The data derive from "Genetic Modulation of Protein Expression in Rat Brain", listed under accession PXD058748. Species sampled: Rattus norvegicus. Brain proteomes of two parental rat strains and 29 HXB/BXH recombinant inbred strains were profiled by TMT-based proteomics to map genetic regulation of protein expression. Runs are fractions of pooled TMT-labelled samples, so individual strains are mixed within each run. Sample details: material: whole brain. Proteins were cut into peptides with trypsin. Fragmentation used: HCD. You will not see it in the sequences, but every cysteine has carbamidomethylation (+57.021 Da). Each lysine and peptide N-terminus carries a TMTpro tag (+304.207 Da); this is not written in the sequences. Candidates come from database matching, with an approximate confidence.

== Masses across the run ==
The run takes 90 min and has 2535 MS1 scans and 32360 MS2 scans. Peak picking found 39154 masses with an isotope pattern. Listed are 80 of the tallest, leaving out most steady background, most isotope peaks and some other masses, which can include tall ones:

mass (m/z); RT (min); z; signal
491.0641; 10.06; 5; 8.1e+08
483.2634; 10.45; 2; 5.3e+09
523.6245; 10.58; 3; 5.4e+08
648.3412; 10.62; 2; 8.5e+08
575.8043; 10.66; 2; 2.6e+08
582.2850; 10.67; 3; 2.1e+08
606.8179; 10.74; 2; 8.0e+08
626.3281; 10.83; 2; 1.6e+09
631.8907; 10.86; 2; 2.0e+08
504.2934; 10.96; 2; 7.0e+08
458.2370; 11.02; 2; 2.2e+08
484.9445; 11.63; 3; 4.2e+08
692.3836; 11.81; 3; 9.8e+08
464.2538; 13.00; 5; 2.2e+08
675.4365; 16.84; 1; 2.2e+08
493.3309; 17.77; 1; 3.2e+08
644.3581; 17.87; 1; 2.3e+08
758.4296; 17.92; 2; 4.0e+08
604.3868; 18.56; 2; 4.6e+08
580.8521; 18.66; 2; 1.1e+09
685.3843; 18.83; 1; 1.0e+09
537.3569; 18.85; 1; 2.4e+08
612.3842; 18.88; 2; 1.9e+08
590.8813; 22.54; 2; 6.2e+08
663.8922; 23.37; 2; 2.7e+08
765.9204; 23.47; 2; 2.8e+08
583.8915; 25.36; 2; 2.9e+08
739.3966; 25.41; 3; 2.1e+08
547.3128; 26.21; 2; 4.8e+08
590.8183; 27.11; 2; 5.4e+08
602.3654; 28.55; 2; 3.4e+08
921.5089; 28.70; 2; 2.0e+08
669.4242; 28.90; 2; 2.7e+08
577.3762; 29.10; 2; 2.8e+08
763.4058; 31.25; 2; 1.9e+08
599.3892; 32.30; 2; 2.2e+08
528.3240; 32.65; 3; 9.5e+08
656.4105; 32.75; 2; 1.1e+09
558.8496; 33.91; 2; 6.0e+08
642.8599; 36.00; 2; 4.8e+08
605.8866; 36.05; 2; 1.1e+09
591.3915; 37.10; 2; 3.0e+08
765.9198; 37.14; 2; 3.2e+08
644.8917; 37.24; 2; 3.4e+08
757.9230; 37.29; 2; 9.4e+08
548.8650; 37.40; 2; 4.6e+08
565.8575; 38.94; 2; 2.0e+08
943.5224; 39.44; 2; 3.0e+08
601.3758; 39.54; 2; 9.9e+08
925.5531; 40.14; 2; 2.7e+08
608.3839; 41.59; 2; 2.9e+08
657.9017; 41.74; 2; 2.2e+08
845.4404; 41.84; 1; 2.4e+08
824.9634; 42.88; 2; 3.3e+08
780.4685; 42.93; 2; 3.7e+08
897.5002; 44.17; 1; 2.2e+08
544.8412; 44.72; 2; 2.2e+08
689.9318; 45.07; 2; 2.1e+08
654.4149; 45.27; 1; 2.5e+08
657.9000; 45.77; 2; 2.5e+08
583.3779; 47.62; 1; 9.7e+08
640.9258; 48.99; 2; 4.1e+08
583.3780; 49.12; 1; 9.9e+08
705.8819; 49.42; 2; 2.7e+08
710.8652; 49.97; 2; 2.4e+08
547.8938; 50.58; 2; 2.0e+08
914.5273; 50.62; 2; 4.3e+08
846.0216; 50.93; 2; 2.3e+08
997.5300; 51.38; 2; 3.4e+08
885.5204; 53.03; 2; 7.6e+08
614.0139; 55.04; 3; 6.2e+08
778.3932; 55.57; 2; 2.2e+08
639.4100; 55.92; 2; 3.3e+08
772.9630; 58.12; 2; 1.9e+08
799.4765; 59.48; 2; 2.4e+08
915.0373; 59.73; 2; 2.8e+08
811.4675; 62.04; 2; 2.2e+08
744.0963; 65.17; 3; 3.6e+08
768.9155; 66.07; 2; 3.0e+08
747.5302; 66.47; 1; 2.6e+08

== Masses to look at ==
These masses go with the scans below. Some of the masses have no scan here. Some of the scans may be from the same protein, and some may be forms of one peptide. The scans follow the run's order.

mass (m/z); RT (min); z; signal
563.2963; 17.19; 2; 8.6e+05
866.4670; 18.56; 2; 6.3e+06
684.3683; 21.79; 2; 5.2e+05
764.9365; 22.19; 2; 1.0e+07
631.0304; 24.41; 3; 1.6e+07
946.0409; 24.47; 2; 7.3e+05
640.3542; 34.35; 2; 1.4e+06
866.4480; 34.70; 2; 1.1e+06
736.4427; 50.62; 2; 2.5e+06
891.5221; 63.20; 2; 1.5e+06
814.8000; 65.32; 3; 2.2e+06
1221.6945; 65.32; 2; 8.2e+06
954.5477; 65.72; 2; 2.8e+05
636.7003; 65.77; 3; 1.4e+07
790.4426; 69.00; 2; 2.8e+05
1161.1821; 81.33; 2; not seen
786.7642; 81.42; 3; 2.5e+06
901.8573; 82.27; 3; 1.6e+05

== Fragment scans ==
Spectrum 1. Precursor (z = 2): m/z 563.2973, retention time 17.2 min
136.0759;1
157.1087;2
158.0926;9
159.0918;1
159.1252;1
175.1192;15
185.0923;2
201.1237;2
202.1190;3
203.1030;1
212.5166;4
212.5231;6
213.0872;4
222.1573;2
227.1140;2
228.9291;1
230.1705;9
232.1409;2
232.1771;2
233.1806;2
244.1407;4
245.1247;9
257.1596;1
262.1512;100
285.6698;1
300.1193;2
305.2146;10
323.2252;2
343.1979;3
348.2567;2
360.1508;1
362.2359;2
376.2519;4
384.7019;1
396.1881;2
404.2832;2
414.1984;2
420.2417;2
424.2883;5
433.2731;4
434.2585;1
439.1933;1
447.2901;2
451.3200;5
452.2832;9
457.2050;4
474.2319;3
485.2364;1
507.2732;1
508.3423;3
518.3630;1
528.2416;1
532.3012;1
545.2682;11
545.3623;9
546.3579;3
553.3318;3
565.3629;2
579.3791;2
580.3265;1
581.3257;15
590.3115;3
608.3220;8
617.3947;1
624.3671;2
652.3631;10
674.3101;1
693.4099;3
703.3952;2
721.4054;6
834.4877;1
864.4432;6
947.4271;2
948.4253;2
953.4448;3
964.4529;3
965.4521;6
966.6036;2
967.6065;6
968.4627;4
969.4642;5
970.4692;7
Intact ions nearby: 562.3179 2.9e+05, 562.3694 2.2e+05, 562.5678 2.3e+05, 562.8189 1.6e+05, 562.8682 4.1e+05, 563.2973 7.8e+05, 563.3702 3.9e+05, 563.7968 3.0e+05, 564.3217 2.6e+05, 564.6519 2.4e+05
Matches: {"FEAPDSR": "95%"}
Source protein: Protein KTI12 homolog (Kti12, Q5I0L7)
Interpreted peaks: y1-H2O = 157.11, y1-NH3 = 158.09, y1 = 175.12, PD-CO internal = 185.09, PD internal = 213.09, y2-H2O = 244.14, y2-NH3 = 245.12, y2 = 262.15, PDS internal = 300.12, cleaved tag = 305.21, y3-NH3 = 360.15, a1 = 424.29, b1 = 452.28, y4-NH3 = 457.21, y4 = 474.23, y5-NH3 = 528.24, y5 = 545.27, a2 = 553.33, b2 = 581.33, a3 = 624.37, b3 = 652.36, y6 = 674.31, b5 = 864.44

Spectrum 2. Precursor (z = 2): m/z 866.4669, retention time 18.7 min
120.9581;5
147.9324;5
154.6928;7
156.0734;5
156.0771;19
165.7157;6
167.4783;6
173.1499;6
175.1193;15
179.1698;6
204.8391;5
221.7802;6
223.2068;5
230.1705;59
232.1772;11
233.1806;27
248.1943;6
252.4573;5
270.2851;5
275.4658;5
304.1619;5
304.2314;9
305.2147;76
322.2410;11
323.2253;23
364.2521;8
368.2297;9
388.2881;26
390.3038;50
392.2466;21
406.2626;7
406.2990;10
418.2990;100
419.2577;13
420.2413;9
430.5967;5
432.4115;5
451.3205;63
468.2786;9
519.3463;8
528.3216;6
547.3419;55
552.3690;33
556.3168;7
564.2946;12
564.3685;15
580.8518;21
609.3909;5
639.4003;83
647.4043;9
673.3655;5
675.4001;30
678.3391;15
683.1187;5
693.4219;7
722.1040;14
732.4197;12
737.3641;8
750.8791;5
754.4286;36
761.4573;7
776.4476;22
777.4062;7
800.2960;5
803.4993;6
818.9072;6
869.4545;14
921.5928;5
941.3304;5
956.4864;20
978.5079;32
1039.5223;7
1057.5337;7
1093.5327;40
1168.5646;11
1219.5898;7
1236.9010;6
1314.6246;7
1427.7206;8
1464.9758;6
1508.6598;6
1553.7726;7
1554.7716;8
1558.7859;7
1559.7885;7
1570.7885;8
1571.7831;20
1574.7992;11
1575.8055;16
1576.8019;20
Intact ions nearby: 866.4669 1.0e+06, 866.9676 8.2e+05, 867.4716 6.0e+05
Matches: {"LEQTSDDSTK": "99%"}
Source protein: 5'-nucleotidase (Nt5e, P21588)
Interpreted peaks: cleaved tag = 305.21, a1 = 390.30, b1 = 418.30, y1 = 451.32, a2 = 519.35, b2 = 547.34, y2 = 552.37, y3 = 639.40, a3 = 647.40, b3 = 675.40, y4 = 754.43, b4 = 776.45, y5 = 869.45, y6 = 956.49, b6 = 978.51, y7-H2O = 1039.52, y7 = 1057.53, b7 = 1093.53, y8-NH3 = 1168.56, y9 = 1314.62

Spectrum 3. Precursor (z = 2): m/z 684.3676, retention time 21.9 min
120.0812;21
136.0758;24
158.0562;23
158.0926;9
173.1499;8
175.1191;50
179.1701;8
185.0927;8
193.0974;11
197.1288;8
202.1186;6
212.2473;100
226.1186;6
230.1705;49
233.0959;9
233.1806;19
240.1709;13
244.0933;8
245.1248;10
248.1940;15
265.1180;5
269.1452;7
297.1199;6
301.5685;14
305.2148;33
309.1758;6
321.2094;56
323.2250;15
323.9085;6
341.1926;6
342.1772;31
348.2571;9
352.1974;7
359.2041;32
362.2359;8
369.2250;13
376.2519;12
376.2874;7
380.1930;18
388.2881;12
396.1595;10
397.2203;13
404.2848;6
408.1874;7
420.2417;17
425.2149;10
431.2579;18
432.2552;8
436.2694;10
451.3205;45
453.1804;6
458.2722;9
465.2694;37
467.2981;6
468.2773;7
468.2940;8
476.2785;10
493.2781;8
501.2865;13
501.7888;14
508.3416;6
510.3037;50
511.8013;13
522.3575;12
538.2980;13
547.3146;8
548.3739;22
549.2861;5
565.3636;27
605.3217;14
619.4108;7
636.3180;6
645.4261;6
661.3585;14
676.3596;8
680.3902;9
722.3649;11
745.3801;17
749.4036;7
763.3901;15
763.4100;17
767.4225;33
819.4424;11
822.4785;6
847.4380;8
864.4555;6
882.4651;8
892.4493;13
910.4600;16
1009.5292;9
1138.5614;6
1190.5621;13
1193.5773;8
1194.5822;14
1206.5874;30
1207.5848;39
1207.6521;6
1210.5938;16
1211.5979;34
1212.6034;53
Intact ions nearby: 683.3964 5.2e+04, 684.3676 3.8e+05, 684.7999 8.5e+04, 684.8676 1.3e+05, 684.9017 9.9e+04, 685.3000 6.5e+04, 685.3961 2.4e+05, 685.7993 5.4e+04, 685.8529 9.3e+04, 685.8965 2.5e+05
Matches: {"GNEASFVPSR": "99%"}
Source protein: Myosin-11 (Fragments) (Myh11, Q63862)
Interpreted peaks: F immonium = 120.08, y1-NH3 = 158.09, y1 = 175.12, y2-NH3 = 245.12, cleaved tag = 305.21, y3-H2O = 341.19, y3-NH3 = 342.18, y3 = 359.20, b1 = 362.24, y4 = 458.27, b2 = 476.28, b3 = 605.32, b4 = 676.36, b5-H2O = 745.38, b5 = 763.39, y7 = 763.41, a6 = 882.47, y8 = 892.45, b6 = 910.46, b7 = 1009.53

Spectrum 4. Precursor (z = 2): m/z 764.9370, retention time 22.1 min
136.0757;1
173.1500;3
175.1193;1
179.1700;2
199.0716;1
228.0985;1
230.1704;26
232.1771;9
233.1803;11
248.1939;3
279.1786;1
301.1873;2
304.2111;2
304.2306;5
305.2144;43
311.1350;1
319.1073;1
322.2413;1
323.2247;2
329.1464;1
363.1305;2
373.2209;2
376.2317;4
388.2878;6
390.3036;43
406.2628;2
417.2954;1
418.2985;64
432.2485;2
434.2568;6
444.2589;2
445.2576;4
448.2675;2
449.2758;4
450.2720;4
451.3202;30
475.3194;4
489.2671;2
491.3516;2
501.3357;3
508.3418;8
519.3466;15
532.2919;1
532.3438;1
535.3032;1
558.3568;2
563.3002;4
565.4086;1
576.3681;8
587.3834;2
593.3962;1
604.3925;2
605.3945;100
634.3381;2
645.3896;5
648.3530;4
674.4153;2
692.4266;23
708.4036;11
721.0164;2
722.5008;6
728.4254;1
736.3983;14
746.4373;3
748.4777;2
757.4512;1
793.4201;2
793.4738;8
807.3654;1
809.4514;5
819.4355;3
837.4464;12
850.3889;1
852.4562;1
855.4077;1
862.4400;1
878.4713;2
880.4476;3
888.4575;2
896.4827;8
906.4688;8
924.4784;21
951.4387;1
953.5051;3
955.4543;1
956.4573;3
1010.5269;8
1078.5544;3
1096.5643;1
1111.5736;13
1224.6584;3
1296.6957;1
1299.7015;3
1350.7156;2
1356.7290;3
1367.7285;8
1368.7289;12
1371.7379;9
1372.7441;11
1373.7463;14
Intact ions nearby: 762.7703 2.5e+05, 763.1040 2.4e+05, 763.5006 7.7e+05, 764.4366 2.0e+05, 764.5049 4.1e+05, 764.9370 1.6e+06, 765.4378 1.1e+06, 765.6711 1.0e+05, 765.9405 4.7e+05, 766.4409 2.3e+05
Matches: {"ITGCTSPGK": "99%"}
Source protein: T-complex protein 1 subunit delta (Cct4, Q7TPB1)
Interpreted peaks: cleaved tag = 305.21, TGC internal = 319.11, a1 = 390.30, b1 = 418.30, y1 = 451.32, a2 = 491.35, b2-H2O = 501.34, y2 = 508.34, b2 = 519.35, b3-H2O = 558.36, b3 = 576.37, y3-H2O = 587.38, y3 = 605.39, y4-H2O = 674.42, y4 = 692.43, a4 = 708.40, b4 = 736.40, y5 = 793.47, a5 = 809.45, b5-H2O = 819.44, b5 = 837.45, a6 = 896.48, b6-H2O = 906.47, b6 = 924.48, y6 = 953.51, y7 = 1010.53, b8 = 1078.55, y8 = 1111.57

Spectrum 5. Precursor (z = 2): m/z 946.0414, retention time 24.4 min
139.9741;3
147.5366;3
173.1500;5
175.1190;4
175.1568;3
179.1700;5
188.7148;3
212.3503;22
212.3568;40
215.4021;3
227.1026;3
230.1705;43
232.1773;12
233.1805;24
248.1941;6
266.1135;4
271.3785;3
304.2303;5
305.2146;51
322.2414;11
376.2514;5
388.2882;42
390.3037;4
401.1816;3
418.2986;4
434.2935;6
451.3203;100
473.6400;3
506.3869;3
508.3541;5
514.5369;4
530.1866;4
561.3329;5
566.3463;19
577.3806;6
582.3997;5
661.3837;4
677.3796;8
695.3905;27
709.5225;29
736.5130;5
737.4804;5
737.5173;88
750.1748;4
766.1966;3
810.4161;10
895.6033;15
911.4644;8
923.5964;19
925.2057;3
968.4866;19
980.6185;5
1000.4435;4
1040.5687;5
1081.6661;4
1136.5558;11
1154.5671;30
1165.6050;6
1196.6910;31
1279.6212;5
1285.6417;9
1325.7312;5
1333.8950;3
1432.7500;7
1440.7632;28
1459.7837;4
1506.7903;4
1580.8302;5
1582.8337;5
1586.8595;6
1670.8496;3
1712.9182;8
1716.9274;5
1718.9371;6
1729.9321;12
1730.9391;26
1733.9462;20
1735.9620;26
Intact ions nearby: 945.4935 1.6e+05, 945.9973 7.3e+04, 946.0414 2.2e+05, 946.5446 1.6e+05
Matches: {"KWGTDEDK": "99%"}
Source protein: Annexin A3 (Anxa3, P14669)
Interpreted peaks: cleaved tag = 305.21, y1-NH3 = 434.29, y1 = 451.32, y2 = 566.35, y3-H2O = 677.38, y3 = 695.39, a1 = 709.52, b1 = 737.52, y4 = 810.42, a2 = 895.60, y5 = 911.46, b2 = 923.60, y6 = 968.49, b3 = 980.62, b4 = 1081.67, y7-H2O = 1136.56, y7 = 1154.57, b5 = 1196.69, b6 = 1325.73, b7 = 1440.76

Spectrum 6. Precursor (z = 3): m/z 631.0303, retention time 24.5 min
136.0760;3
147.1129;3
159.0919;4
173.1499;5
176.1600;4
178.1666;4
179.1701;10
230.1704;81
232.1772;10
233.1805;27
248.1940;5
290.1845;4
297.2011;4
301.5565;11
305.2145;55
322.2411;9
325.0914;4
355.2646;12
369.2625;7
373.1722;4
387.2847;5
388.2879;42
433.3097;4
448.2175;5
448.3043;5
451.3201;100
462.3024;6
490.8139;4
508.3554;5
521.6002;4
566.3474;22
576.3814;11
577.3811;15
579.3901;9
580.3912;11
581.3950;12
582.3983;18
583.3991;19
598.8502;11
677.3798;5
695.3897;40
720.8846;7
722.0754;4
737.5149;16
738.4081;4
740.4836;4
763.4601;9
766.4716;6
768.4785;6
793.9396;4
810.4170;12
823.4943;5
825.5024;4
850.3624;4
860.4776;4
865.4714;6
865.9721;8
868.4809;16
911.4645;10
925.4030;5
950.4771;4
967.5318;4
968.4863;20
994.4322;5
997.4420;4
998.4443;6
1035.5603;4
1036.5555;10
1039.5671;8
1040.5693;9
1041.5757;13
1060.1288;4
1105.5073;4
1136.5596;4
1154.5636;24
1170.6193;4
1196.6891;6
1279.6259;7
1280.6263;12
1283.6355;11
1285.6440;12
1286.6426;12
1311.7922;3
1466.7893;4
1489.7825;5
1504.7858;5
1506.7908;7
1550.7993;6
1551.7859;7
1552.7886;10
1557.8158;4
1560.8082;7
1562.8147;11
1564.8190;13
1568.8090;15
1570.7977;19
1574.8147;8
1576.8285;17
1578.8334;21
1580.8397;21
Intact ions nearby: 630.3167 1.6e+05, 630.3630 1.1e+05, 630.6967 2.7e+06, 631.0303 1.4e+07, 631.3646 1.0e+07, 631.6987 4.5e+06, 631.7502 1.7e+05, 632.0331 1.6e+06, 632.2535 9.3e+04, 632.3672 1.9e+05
Same neutral mass as scan 5, at another charge and at about the same time. Shared peaks include scan 5's b5, y1, y2, y3, y4, y5, y6 and y7.
Matches: {"KWGTDEDK": "99%"}
Source protein: Annexin A3 (Anxa3, P14669)
Interpreted peaks: W immonium = 159.09, cleaved tag = 305.21, b1++ = 369.26, y1-H2O = 433.31, y1 = 451.32, b2++ = 462.30, b3++ = 490.81, y2 = 566.35, b5++ = 598.85, y3-H2O = 677.38, y3 = 695.39, b7++ = 720.88, b1 = 737.51, y4 = 810.42, y5 = 911.46, y6-H2O = 950.48, y6 = 968.49, y7-H2O = 1136.56, y7 = 1154.56, b5 = 1196.69

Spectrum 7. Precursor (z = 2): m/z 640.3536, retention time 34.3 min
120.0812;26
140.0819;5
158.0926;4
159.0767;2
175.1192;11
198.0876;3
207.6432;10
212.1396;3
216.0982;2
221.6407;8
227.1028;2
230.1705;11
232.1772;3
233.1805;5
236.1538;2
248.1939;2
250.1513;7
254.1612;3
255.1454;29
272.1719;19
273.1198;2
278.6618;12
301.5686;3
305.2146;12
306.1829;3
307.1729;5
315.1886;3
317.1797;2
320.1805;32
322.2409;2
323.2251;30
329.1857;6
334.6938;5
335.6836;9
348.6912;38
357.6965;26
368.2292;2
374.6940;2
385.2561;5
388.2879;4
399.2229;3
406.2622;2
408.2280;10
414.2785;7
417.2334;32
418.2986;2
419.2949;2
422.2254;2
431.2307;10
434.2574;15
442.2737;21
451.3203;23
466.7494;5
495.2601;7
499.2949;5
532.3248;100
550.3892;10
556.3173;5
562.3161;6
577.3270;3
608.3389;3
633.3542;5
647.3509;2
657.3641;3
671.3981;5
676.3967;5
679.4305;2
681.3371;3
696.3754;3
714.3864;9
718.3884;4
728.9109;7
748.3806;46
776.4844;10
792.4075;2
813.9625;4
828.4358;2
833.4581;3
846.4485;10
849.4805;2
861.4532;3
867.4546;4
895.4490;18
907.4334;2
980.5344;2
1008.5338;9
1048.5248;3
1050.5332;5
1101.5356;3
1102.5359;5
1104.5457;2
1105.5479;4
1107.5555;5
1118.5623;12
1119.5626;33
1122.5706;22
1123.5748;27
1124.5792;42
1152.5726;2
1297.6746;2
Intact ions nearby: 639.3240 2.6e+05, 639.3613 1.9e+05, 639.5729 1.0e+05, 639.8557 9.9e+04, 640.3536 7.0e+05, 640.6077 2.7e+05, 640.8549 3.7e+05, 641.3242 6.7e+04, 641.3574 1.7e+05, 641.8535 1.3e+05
Matches: {"EQADFLPR": "99%"}
Source protein: Leucine zipper putative tumor suppressor 3 (Lzts3, Q8K1Q4)
Interpreted peaks: F immonium = 120.08, y1-NH3 = 158.09, y1 = 175.12, y2-H2O = 254.16, y2-NH3 = 255.15, y2 = 272.17, cleaved tag = 305.21, y3-NH3 = 368.23, y3 = 385.26, a1 = 406.26, b1 = 434.26, y4 = 532.32, b2 = 562.32, b3 = 633.35, y5 = 647.35, y6 = 718.39, b4 = 748.38, y7-H2O = 828.44, y7 = 846.45, a5 = 867.45, b5 = 895.45, a6 = 980.53, b6 = 1008.53

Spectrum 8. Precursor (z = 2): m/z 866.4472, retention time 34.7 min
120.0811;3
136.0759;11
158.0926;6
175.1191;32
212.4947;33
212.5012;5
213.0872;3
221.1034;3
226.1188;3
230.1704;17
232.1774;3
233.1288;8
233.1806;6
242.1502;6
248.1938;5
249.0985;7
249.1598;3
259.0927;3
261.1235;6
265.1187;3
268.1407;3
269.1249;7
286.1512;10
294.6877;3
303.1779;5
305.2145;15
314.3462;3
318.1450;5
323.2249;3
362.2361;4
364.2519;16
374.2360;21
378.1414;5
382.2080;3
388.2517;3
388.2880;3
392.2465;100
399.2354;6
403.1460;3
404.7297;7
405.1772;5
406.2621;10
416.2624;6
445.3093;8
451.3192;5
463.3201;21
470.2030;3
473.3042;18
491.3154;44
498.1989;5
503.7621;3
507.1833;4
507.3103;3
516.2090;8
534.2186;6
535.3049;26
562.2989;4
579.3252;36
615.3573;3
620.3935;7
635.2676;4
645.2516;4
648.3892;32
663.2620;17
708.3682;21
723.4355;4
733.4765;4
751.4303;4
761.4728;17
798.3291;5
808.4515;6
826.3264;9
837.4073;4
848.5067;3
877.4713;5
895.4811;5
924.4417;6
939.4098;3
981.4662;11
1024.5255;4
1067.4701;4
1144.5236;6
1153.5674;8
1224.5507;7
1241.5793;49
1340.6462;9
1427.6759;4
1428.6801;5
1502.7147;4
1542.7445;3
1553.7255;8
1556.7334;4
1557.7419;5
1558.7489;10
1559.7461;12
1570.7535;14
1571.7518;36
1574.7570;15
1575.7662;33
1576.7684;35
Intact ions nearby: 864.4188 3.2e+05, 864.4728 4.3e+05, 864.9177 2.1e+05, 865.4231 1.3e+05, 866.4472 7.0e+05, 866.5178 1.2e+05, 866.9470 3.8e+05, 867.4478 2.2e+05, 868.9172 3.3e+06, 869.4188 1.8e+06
Matches: {"SVPYGSEEYLQR": "99%"}
Source protein: AarF domain-containing protein kinase 1 (Adck1, A0A8I5Y874)
Interpreted peaks: Y immonium = 136.08, y1-NH3 = 158.09, y1 = 175.12, PY-CO internal = 233.13, LQ internal = 242.15, EE internal = 259.09, PY internal = 261.12, y2-NH3 = 286.15, y2 = 303.18, cleaved tag = 305.21, PYG internal = 318.15, a1 = 364.25, b1 = 392.25, y3-NH3 = 399.24, GSEE internal = 403.15, PYGS internal = 405.18, y3 = 416.26, a2 = 463.32, b2-H2O = 473.30, b2 = 491.32, PYGSE internal = 534.22, y4-NH3 = 562.30, y4 = 579.33, PYGSEE internal = 663.26, y5 = 708.37, a4 = 723.44, b4 = 751.43, b5 = 808.45, y6 = 837.41, b6-H2O = 877.47, b6 = 895.48, y7 = 924.44, y8 = 981.47, b7 = 1024.53, y9 = 1144.52, b8 = 1153.57, y10-NH3 = 1224.55, y10 = 1241.58, y11 = 1340.65

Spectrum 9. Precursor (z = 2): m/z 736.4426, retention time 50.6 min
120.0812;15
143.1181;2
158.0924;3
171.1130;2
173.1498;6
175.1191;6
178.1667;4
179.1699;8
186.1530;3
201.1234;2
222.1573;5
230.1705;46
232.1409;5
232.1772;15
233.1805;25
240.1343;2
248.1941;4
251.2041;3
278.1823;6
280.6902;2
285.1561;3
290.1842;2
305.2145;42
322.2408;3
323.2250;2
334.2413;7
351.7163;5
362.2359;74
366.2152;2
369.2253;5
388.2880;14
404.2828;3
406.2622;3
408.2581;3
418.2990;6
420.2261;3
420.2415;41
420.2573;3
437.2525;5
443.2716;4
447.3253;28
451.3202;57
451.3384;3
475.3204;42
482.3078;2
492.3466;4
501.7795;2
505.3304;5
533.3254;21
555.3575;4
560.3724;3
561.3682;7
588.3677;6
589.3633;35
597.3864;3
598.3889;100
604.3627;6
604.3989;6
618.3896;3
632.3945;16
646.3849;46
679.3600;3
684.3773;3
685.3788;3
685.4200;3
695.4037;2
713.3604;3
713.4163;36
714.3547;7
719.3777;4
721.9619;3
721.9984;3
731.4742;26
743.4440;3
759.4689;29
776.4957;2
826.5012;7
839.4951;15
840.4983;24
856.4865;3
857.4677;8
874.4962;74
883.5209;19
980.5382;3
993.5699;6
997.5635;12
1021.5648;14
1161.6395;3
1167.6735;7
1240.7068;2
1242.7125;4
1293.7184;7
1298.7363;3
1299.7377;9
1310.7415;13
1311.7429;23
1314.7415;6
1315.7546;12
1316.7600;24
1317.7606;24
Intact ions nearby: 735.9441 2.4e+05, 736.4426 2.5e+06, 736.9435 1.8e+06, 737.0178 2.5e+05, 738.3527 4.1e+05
Matches: {"GINGIDFK": "99%"}
Source protein: Ceramide transfer protein (Cert1, D4ACN6)
Interpreted peaks: F immonium = 120.08, GI-CO internal = 143.12, GI internal = 171.11, ING internal = 285.16, cleaved tag = 305.21, a1 = 334.24, b1 = 362.24, a2 = 447.33, y1 = 451.32, b2 = 475.32, a3 = 561.37, b3 = 589.36, y2 = 598.39, a4 = 618.39, b4 = 646.38, y3-H2O = 695.40, y3 = 713.42, a5 = 731.47, b5 = 759.47, y4 = 826.50, b6-H2O = 856.49, b6-NH3 = 857.47, b6 = 874.50, y5 = 883.52, y6-NH3 = 980.54, a7 = 993.57, y6 = 997.56, b7 = 1021.56

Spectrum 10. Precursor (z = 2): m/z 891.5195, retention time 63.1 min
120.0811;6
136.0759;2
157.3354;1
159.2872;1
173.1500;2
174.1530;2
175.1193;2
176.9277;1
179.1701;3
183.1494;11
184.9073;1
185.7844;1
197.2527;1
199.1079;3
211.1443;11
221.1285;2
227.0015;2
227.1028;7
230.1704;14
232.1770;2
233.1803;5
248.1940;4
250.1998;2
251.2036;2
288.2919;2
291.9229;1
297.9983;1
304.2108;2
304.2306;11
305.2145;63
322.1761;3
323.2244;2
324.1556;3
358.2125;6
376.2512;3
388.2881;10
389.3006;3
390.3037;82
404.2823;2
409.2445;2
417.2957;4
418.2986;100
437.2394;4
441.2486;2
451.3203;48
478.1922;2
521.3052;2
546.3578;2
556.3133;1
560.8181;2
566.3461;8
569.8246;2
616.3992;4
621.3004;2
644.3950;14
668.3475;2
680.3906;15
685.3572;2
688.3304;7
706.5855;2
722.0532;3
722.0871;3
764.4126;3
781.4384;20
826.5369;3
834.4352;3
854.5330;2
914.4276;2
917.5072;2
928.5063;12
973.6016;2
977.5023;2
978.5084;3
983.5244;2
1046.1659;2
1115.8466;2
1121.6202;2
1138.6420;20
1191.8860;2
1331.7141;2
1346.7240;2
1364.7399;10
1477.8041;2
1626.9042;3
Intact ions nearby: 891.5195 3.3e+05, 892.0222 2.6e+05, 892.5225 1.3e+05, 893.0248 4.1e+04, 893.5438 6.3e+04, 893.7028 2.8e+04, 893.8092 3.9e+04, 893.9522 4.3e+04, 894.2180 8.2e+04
Matches: {"LPEPLFTNDK": "99%"}
Source protein: Rho GTPase-activating protein 21 (Arhgap21, A0A8I6GDA1)
Interpreted peaks: F immonium = 120.08, PL-CO internal = 183.15, PE-CO internal = 199.11, PL internal = 211.14, PE internal = 227.10, cleaved tag = 305.21, PEP internal = 324.16, PLF internal = 358.21, a1 = 390.30, b1 = 418.30, PEPL internal = 437.24, y1 = 451.32, FTND internal = 478.19, y7-H2O++ = 560.82, y2 = 566.35, y7++ = 569.82, a3 = 616.40, b3 = 644.40, y3 = 680.39, PEPLFT internal = 685.36, PLFTND internal = 688.33, y4-NH3 = 764.41, y4 = 781.44, a5 = 826.54, b5 = 854.53, y5 = 928.51, y7-NH3 = 1121.62, y7 = 1138.64, b9 = 1331.71, y9-H2O = 1346.72, y9 = 1364.74

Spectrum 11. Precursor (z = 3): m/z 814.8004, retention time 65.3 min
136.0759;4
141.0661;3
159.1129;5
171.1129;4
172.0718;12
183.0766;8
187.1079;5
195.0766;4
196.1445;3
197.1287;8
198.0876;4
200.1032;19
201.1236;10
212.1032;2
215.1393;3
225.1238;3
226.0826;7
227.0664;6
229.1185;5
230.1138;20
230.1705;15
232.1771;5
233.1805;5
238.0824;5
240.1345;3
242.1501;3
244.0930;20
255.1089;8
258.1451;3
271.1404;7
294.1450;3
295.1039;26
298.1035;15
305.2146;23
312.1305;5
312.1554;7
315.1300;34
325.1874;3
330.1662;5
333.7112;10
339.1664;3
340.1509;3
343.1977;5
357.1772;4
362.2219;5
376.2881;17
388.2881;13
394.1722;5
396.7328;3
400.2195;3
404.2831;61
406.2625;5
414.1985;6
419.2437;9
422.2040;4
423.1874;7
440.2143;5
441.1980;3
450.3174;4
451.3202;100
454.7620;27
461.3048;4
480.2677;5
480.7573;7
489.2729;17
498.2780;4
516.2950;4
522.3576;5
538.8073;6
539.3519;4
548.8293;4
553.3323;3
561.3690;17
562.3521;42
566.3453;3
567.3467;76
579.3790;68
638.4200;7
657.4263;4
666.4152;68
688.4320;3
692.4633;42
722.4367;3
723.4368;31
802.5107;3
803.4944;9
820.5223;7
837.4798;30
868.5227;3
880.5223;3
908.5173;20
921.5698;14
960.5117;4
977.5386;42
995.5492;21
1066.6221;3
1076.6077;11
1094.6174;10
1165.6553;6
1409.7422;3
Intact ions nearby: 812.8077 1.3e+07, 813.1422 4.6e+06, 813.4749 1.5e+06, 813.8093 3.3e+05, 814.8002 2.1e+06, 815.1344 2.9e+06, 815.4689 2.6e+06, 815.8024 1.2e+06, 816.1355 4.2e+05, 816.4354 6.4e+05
Matches: {"VYVGNASVAQDITQLQK": "99%"}
Source protein: Dual specificity protein phosphatase (Dusp3, A0ABK0LDS2)
Interpreted peaks: Y immonium = 136.08, SV-CO internal = 159.11, VA internal = 171.11, GN internal = 172.07, SV internal = 187.11, IT-H2O internal = 197.13, AQ internal = 200.10, DI-CO internal = 201.12, TQ-H2O internal = 212.10, IT internal = 215.14, DI internal = 229.12, TQ internal = 230.11, ASV-H2O internal = 240.13, QL internal = 242.15, QD internal = 244.09, ASV internal = 258.15, VGN internal = 271.14, cleaved tag = 305.21, DIT-H2O internal = 312.16, AQD internal = 315.13, ITQ-H2O internal = 325.19, DIT internal = 330.17, ITQ internal = 343.20, QDI internal = 357.18, a1 = 376.29, b1 = 404.28, VAQD internal = 414.20, y1 = 451.32, a2 = 539.35, y2-H2O = 561.37, y2-NH3 = 562.35, b2 = 567.35, y2 = 579.38, a3 = 638.42, b3 = 666.42, y3 = 692.46, b4 = 723.44, y4-H2O = 802.51, y4-NH3 = 803.49, y4 = 820.52, b5 = 837.48, a6 = 880.52, b6 = 908.52, y5 = 921.57, b7-H2O = 977.54, b7 = 995.55, a8 = 1066.62, b8-H2O = 1076.61, b8 = 1094.62, b9 = 1165.66

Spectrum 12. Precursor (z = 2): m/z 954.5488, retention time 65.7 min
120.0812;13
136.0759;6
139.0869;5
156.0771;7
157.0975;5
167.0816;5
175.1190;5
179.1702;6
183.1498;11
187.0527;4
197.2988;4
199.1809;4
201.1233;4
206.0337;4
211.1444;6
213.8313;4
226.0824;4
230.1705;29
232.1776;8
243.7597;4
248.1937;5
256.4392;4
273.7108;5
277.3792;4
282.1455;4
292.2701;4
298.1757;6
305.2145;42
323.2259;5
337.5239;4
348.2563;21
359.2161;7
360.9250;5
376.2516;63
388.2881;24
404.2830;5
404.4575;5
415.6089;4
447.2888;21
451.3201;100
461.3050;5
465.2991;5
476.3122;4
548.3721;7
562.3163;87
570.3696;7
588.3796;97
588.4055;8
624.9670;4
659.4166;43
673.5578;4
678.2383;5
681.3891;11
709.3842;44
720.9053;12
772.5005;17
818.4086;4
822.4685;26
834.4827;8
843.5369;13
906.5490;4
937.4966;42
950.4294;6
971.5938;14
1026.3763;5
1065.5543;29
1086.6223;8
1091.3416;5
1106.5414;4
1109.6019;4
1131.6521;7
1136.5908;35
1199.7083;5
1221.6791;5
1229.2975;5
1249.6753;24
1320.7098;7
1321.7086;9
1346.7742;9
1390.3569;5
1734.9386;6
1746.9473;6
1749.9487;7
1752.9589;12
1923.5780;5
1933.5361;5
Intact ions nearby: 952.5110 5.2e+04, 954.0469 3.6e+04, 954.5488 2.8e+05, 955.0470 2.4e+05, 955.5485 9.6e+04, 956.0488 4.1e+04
Matches: {"AADFIDQALAHK": "99%"}
Source protein: Dual specificity protein phosphatase (Dusp3, A0ABK0LDS2)
Interpreted peaks: F immonium = 120.08, cleaved tag = 305.21, a1 = 348.26, b1 = 376.25, b2 = 447.29, y1 = 451.32, b3 = 562.32, y2-H2O = 570.37, y2 = 588.38, y3 = 659.42, a4 = 681.39, b4 = 709.38, y4 = 772.50, b5 = 822.47, y5 = 843.54, b6 = 937.50, y6 = 971.59, b7 = 1065.55, y7 = 1086.62, b8 = 1136.59, y8 = 1199.71, a9 = 1221.68, b9 = 1249.68, b10 = 1320.71, b10 M+1 = 1321.71, y9 = 1346.77

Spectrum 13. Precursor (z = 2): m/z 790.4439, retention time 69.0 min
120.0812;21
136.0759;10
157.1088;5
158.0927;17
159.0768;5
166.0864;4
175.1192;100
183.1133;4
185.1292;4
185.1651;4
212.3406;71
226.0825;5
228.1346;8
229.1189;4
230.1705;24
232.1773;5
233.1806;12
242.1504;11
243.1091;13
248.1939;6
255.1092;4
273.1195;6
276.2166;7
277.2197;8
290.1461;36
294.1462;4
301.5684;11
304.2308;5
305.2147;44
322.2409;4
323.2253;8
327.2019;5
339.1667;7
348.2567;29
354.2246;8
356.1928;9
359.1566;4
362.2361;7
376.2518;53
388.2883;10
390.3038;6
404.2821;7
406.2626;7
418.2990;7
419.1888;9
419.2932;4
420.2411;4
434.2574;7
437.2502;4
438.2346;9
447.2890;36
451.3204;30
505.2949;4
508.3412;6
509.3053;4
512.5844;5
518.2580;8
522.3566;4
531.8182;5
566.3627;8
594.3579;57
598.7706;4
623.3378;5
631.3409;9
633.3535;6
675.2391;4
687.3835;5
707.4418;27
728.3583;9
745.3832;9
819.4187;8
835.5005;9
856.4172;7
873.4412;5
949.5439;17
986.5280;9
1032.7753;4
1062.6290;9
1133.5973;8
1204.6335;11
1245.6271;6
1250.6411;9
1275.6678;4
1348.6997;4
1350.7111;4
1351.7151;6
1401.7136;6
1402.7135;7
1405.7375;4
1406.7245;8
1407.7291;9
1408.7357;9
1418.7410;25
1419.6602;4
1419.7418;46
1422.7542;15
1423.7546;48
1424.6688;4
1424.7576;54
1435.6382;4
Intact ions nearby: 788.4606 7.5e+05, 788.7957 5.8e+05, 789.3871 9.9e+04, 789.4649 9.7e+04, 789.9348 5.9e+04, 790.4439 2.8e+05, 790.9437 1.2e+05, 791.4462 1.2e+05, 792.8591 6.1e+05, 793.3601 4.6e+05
Matches: {"AAFLQNLVEDR": "99%"}
Source protein: SEC24 homolog A, COPII coat complex component (Sec24a, D3ZZA8)
Interpreted peaks: F immonium = 120.08, y1-H2O = 157.11, y1-NH3 = 158.09, y1 = 175.12, NL internal = 228.13, VE internal = 229.12, LQ internal = 242.15, QN internal = 243.11, y2-NH3 = 273.12, y2 = 290.15, cleaved tag = 305.21, NLV internal = 327.20, a1 = 348.26, LQN internal = 356.19, b1 = 376.25, y3 = 419.19, a2 = 419.29, b2 = 447.29, y4 = 518.26, a3 = 566.36, b3 = 594.36, y5 = 631.34, b4 = 707.44, y6-NH3 = 728.36, y6 = 745.38, b5 = 835.50, y7-NH3 = 856.42, y7 = 873.44, b6 = 949.54, y8 = 986.53, b7 = 1062.63, y9 = 1133.60, y10 = 1204.63

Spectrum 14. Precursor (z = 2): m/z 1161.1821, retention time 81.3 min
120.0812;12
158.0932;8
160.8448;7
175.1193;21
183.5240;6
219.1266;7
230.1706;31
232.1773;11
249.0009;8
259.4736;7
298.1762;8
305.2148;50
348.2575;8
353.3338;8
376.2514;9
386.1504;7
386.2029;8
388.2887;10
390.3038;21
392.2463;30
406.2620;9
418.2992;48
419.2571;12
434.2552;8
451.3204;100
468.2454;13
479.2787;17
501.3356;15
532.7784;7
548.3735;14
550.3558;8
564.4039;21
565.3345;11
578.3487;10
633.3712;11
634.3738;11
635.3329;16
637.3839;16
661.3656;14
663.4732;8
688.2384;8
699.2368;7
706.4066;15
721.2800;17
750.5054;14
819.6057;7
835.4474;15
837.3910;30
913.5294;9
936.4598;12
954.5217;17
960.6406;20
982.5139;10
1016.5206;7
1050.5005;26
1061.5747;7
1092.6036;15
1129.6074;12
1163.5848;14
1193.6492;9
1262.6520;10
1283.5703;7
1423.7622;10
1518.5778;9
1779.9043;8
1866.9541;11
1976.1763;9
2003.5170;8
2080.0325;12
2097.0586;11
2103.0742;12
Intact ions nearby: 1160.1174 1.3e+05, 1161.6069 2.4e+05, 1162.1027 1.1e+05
Matches: {"NTDSDVNLVVPLSVIK": "99%"}
Source protein: Cap-specific mRNA (nucleoside-2'-O-)-methyltransferase 1 (Cmtr1, Q5U2Z5)
Interpreted peaks: PLS internal = 298.18, cleaved tag = 305.21, b1 = 419.26, y1 = 451.32, y2 = 564.40, b3 = 635.33, y3 = 663.47, y4 = 750.51, b5 = 837.39, b6 = 936.46, y6 = 960.64, b7 = 1050.50, b8 = 1163.58, b9 = 1262.65

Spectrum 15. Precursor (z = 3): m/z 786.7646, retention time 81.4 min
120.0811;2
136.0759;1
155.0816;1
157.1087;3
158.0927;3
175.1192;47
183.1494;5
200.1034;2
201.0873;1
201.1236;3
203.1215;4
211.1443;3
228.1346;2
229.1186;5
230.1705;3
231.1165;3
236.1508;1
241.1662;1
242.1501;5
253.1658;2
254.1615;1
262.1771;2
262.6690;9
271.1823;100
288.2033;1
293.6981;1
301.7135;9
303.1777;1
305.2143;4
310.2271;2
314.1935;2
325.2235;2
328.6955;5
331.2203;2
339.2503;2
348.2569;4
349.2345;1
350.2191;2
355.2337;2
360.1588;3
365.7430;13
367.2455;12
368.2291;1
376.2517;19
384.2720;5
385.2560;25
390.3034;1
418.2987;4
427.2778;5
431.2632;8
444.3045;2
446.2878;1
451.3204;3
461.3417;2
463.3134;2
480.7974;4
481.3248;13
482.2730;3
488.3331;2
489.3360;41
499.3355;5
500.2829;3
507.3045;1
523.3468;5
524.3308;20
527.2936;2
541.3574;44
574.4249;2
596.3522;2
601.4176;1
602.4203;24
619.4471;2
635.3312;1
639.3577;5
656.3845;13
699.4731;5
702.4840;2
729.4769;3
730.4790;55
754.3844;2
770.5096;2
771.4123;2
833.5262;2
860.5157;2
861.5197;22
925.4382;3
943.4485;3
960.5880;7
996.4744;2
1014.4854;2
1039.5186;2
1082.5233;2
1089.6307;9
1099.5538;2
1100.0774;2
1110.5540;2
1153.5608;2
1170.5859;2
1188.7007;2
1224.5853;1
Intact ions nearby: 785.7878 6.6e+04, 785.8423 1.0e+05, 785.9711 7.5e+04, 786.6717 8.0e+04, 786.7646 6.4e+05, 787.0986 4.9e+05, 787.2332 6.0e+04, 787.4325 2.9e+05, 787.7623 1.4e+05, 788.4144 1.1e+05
Matches: {"ALLQMVEVAGAAEDDPLRR": "99%"}
Source protein: Anion exchange protein 2 (Slc4a2, P23347)
Interpreted peaks: y1-H2O = 157.11, y1-NH3 = 158.09, y1 = 175.12, PL-CO internal = 183.15, AGA internal = 200.10, AE internal = 201.09, VE-CO internal = 201.12, MV-CO internal = 203.12, PL internal = 211.14, VAG internal = 228.13, VE internal = 229.12, MV internal = 231.12, LQ internal = 242.15, y4-NH3++ = 262.67, y4++ = 271.18, cleaved tag = 305.21, y2-NH3 = 314.19, y5++ = 328.70, y2 = 331.22, a1 = 348.26, LLQ internal = 355.23, MVE internal = 360.16, PLR internal = 367.25, b1 = 376.25, y3-NH3 = 427.28, y3 = 444.30, a2 = 461.34, DPLR internal = 482.27, b2 = 489.34, y4-H2O = 523.35, y4-NH3 = 524.33, y4 = 541.36, a3 = 574.42, b3 = 602.42, y12++ = 635.33, y5-NH3 = 639.36, y5 = 656.38, a4 = 702.48, b4 = 730.48, y6-NH3 = 754.38, y6 = 771.41, a5 = 833.53, b5 = 861.52, b6 = 960.59, y10-NH3 = 1082.52, b7 = 1089.63, y10 = 1099.55, y11-NH3 = 1153.56, y11 = 1170.59, b8 = 1188.70

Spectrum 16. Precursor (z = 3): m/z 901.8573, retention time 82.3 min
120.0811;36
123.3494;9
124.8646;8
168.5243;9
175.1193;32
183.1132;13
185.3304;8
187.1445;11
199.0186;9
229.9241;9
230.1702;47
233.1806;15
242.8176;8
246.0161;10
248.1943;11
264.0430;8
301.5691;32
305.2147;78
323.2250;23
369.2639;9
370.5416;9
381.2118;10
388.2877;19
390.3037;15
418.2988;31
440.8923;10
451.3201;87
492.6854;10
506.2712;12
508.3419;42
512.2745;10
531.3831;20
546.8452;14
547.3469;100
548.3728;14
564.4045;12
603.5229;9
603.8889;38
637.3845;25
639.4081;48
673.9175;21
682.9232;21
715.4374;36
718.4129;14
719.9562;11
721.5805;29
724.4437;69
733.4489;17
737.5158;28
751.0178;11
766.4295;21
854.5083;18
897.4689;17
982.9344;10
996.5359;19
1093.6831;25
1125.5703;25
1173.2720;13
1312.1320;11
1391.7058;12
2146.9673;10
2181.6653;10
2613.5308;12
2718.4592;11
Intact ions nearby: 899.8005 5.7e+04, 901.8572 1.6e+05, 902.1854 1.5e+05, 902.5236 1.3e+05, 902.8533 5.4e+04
Matches: {"KLQDLASTIEVMEEGK": "99%"}
Source protein: Myosin-11 (Fragments) (Myh11, Q63862)
Interpreted peaks: cleaved tag = 305.21, b1++ = 369.26, y1 = 451.32, y2 = 508.34, b4++ = 547.35, b5++ = 603.89, y3 = 637.38, b6++ = 639.41, b7-H2O++ = 673.92, b7++ = 682.92, b8-H2O++ = 724.44, b8++ = 733.45, b1 = 737.52, y4 = 766.43, b10++ = 854.51, y5 = 897.47, y6 = 996.54, b4 = 1093.68, y7 = 1125.57

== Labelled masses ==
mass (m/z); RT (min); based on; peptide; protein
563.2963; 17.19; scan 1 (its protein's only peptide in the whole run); FEAPDSR; Kti12 (rests on one peptide)
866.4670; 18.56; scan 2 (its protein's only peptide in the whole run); LEQTSDDSTK; Nt5e (rests on one peptide)
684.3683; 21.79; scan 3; GNEASFVPSR; Myh11
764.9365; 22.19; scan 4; ITGCTSPGK; Cct4
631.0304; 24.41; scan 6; KWGTDEDK; Anxa3
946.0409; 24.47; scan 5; KWGTDEDK; Anxa3
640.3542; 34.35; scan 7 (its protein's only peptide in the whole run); EQADFLPR; Lzts3 (rests on one peptide)
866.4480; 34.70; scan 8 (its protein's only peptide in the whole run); SVPYGSEEYLQR; Adck1 (rests on one peptide)
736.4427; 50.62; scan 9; GINGIDFK; Cert1
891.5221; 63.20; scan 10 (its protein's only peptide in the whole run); LPEPLFTNDK; Arhgap21 (rests on one peptide)
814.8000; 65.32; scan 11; VYVGNASVAQDITQLQK; Dusp3
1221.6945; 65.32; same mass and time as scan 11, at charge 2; VYVGNASVAQDITQLQK; Dusp3
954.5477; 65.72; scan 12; AADFIDQALAHK; Dusp3
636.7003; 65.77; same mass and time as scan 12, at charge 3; AADFIDQALAHK; Dusp3
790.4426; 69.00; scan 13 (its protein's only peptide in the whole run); AAFLQNLVEDR; Sec24a (rests on one peptide)
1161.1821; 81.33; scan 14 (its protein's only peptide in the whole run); NTDSDVNLVVPLSVIK; Cmtr1 (rests on one peptide)
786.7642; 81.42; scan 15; ALLQMVEVAGAAEDDPLRR; Slc4a2
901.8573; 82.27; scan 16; KLQDLASTIEVMEEGK; Myh11

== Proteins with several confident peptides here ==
- Scans 3 and 16: 2 peptides of Myosin-11 (Fragments) (Myh11, Q63862). These scans cover residues 734-749 and 1286-1295 of its 1327 residues.
- Scans 11 and 12: 2 peptides of Dual specificity protein phosphatase (Dusp3, A0ABK0LDS2). These scans cover residues 63-79 and 131-142 of its 212 residues.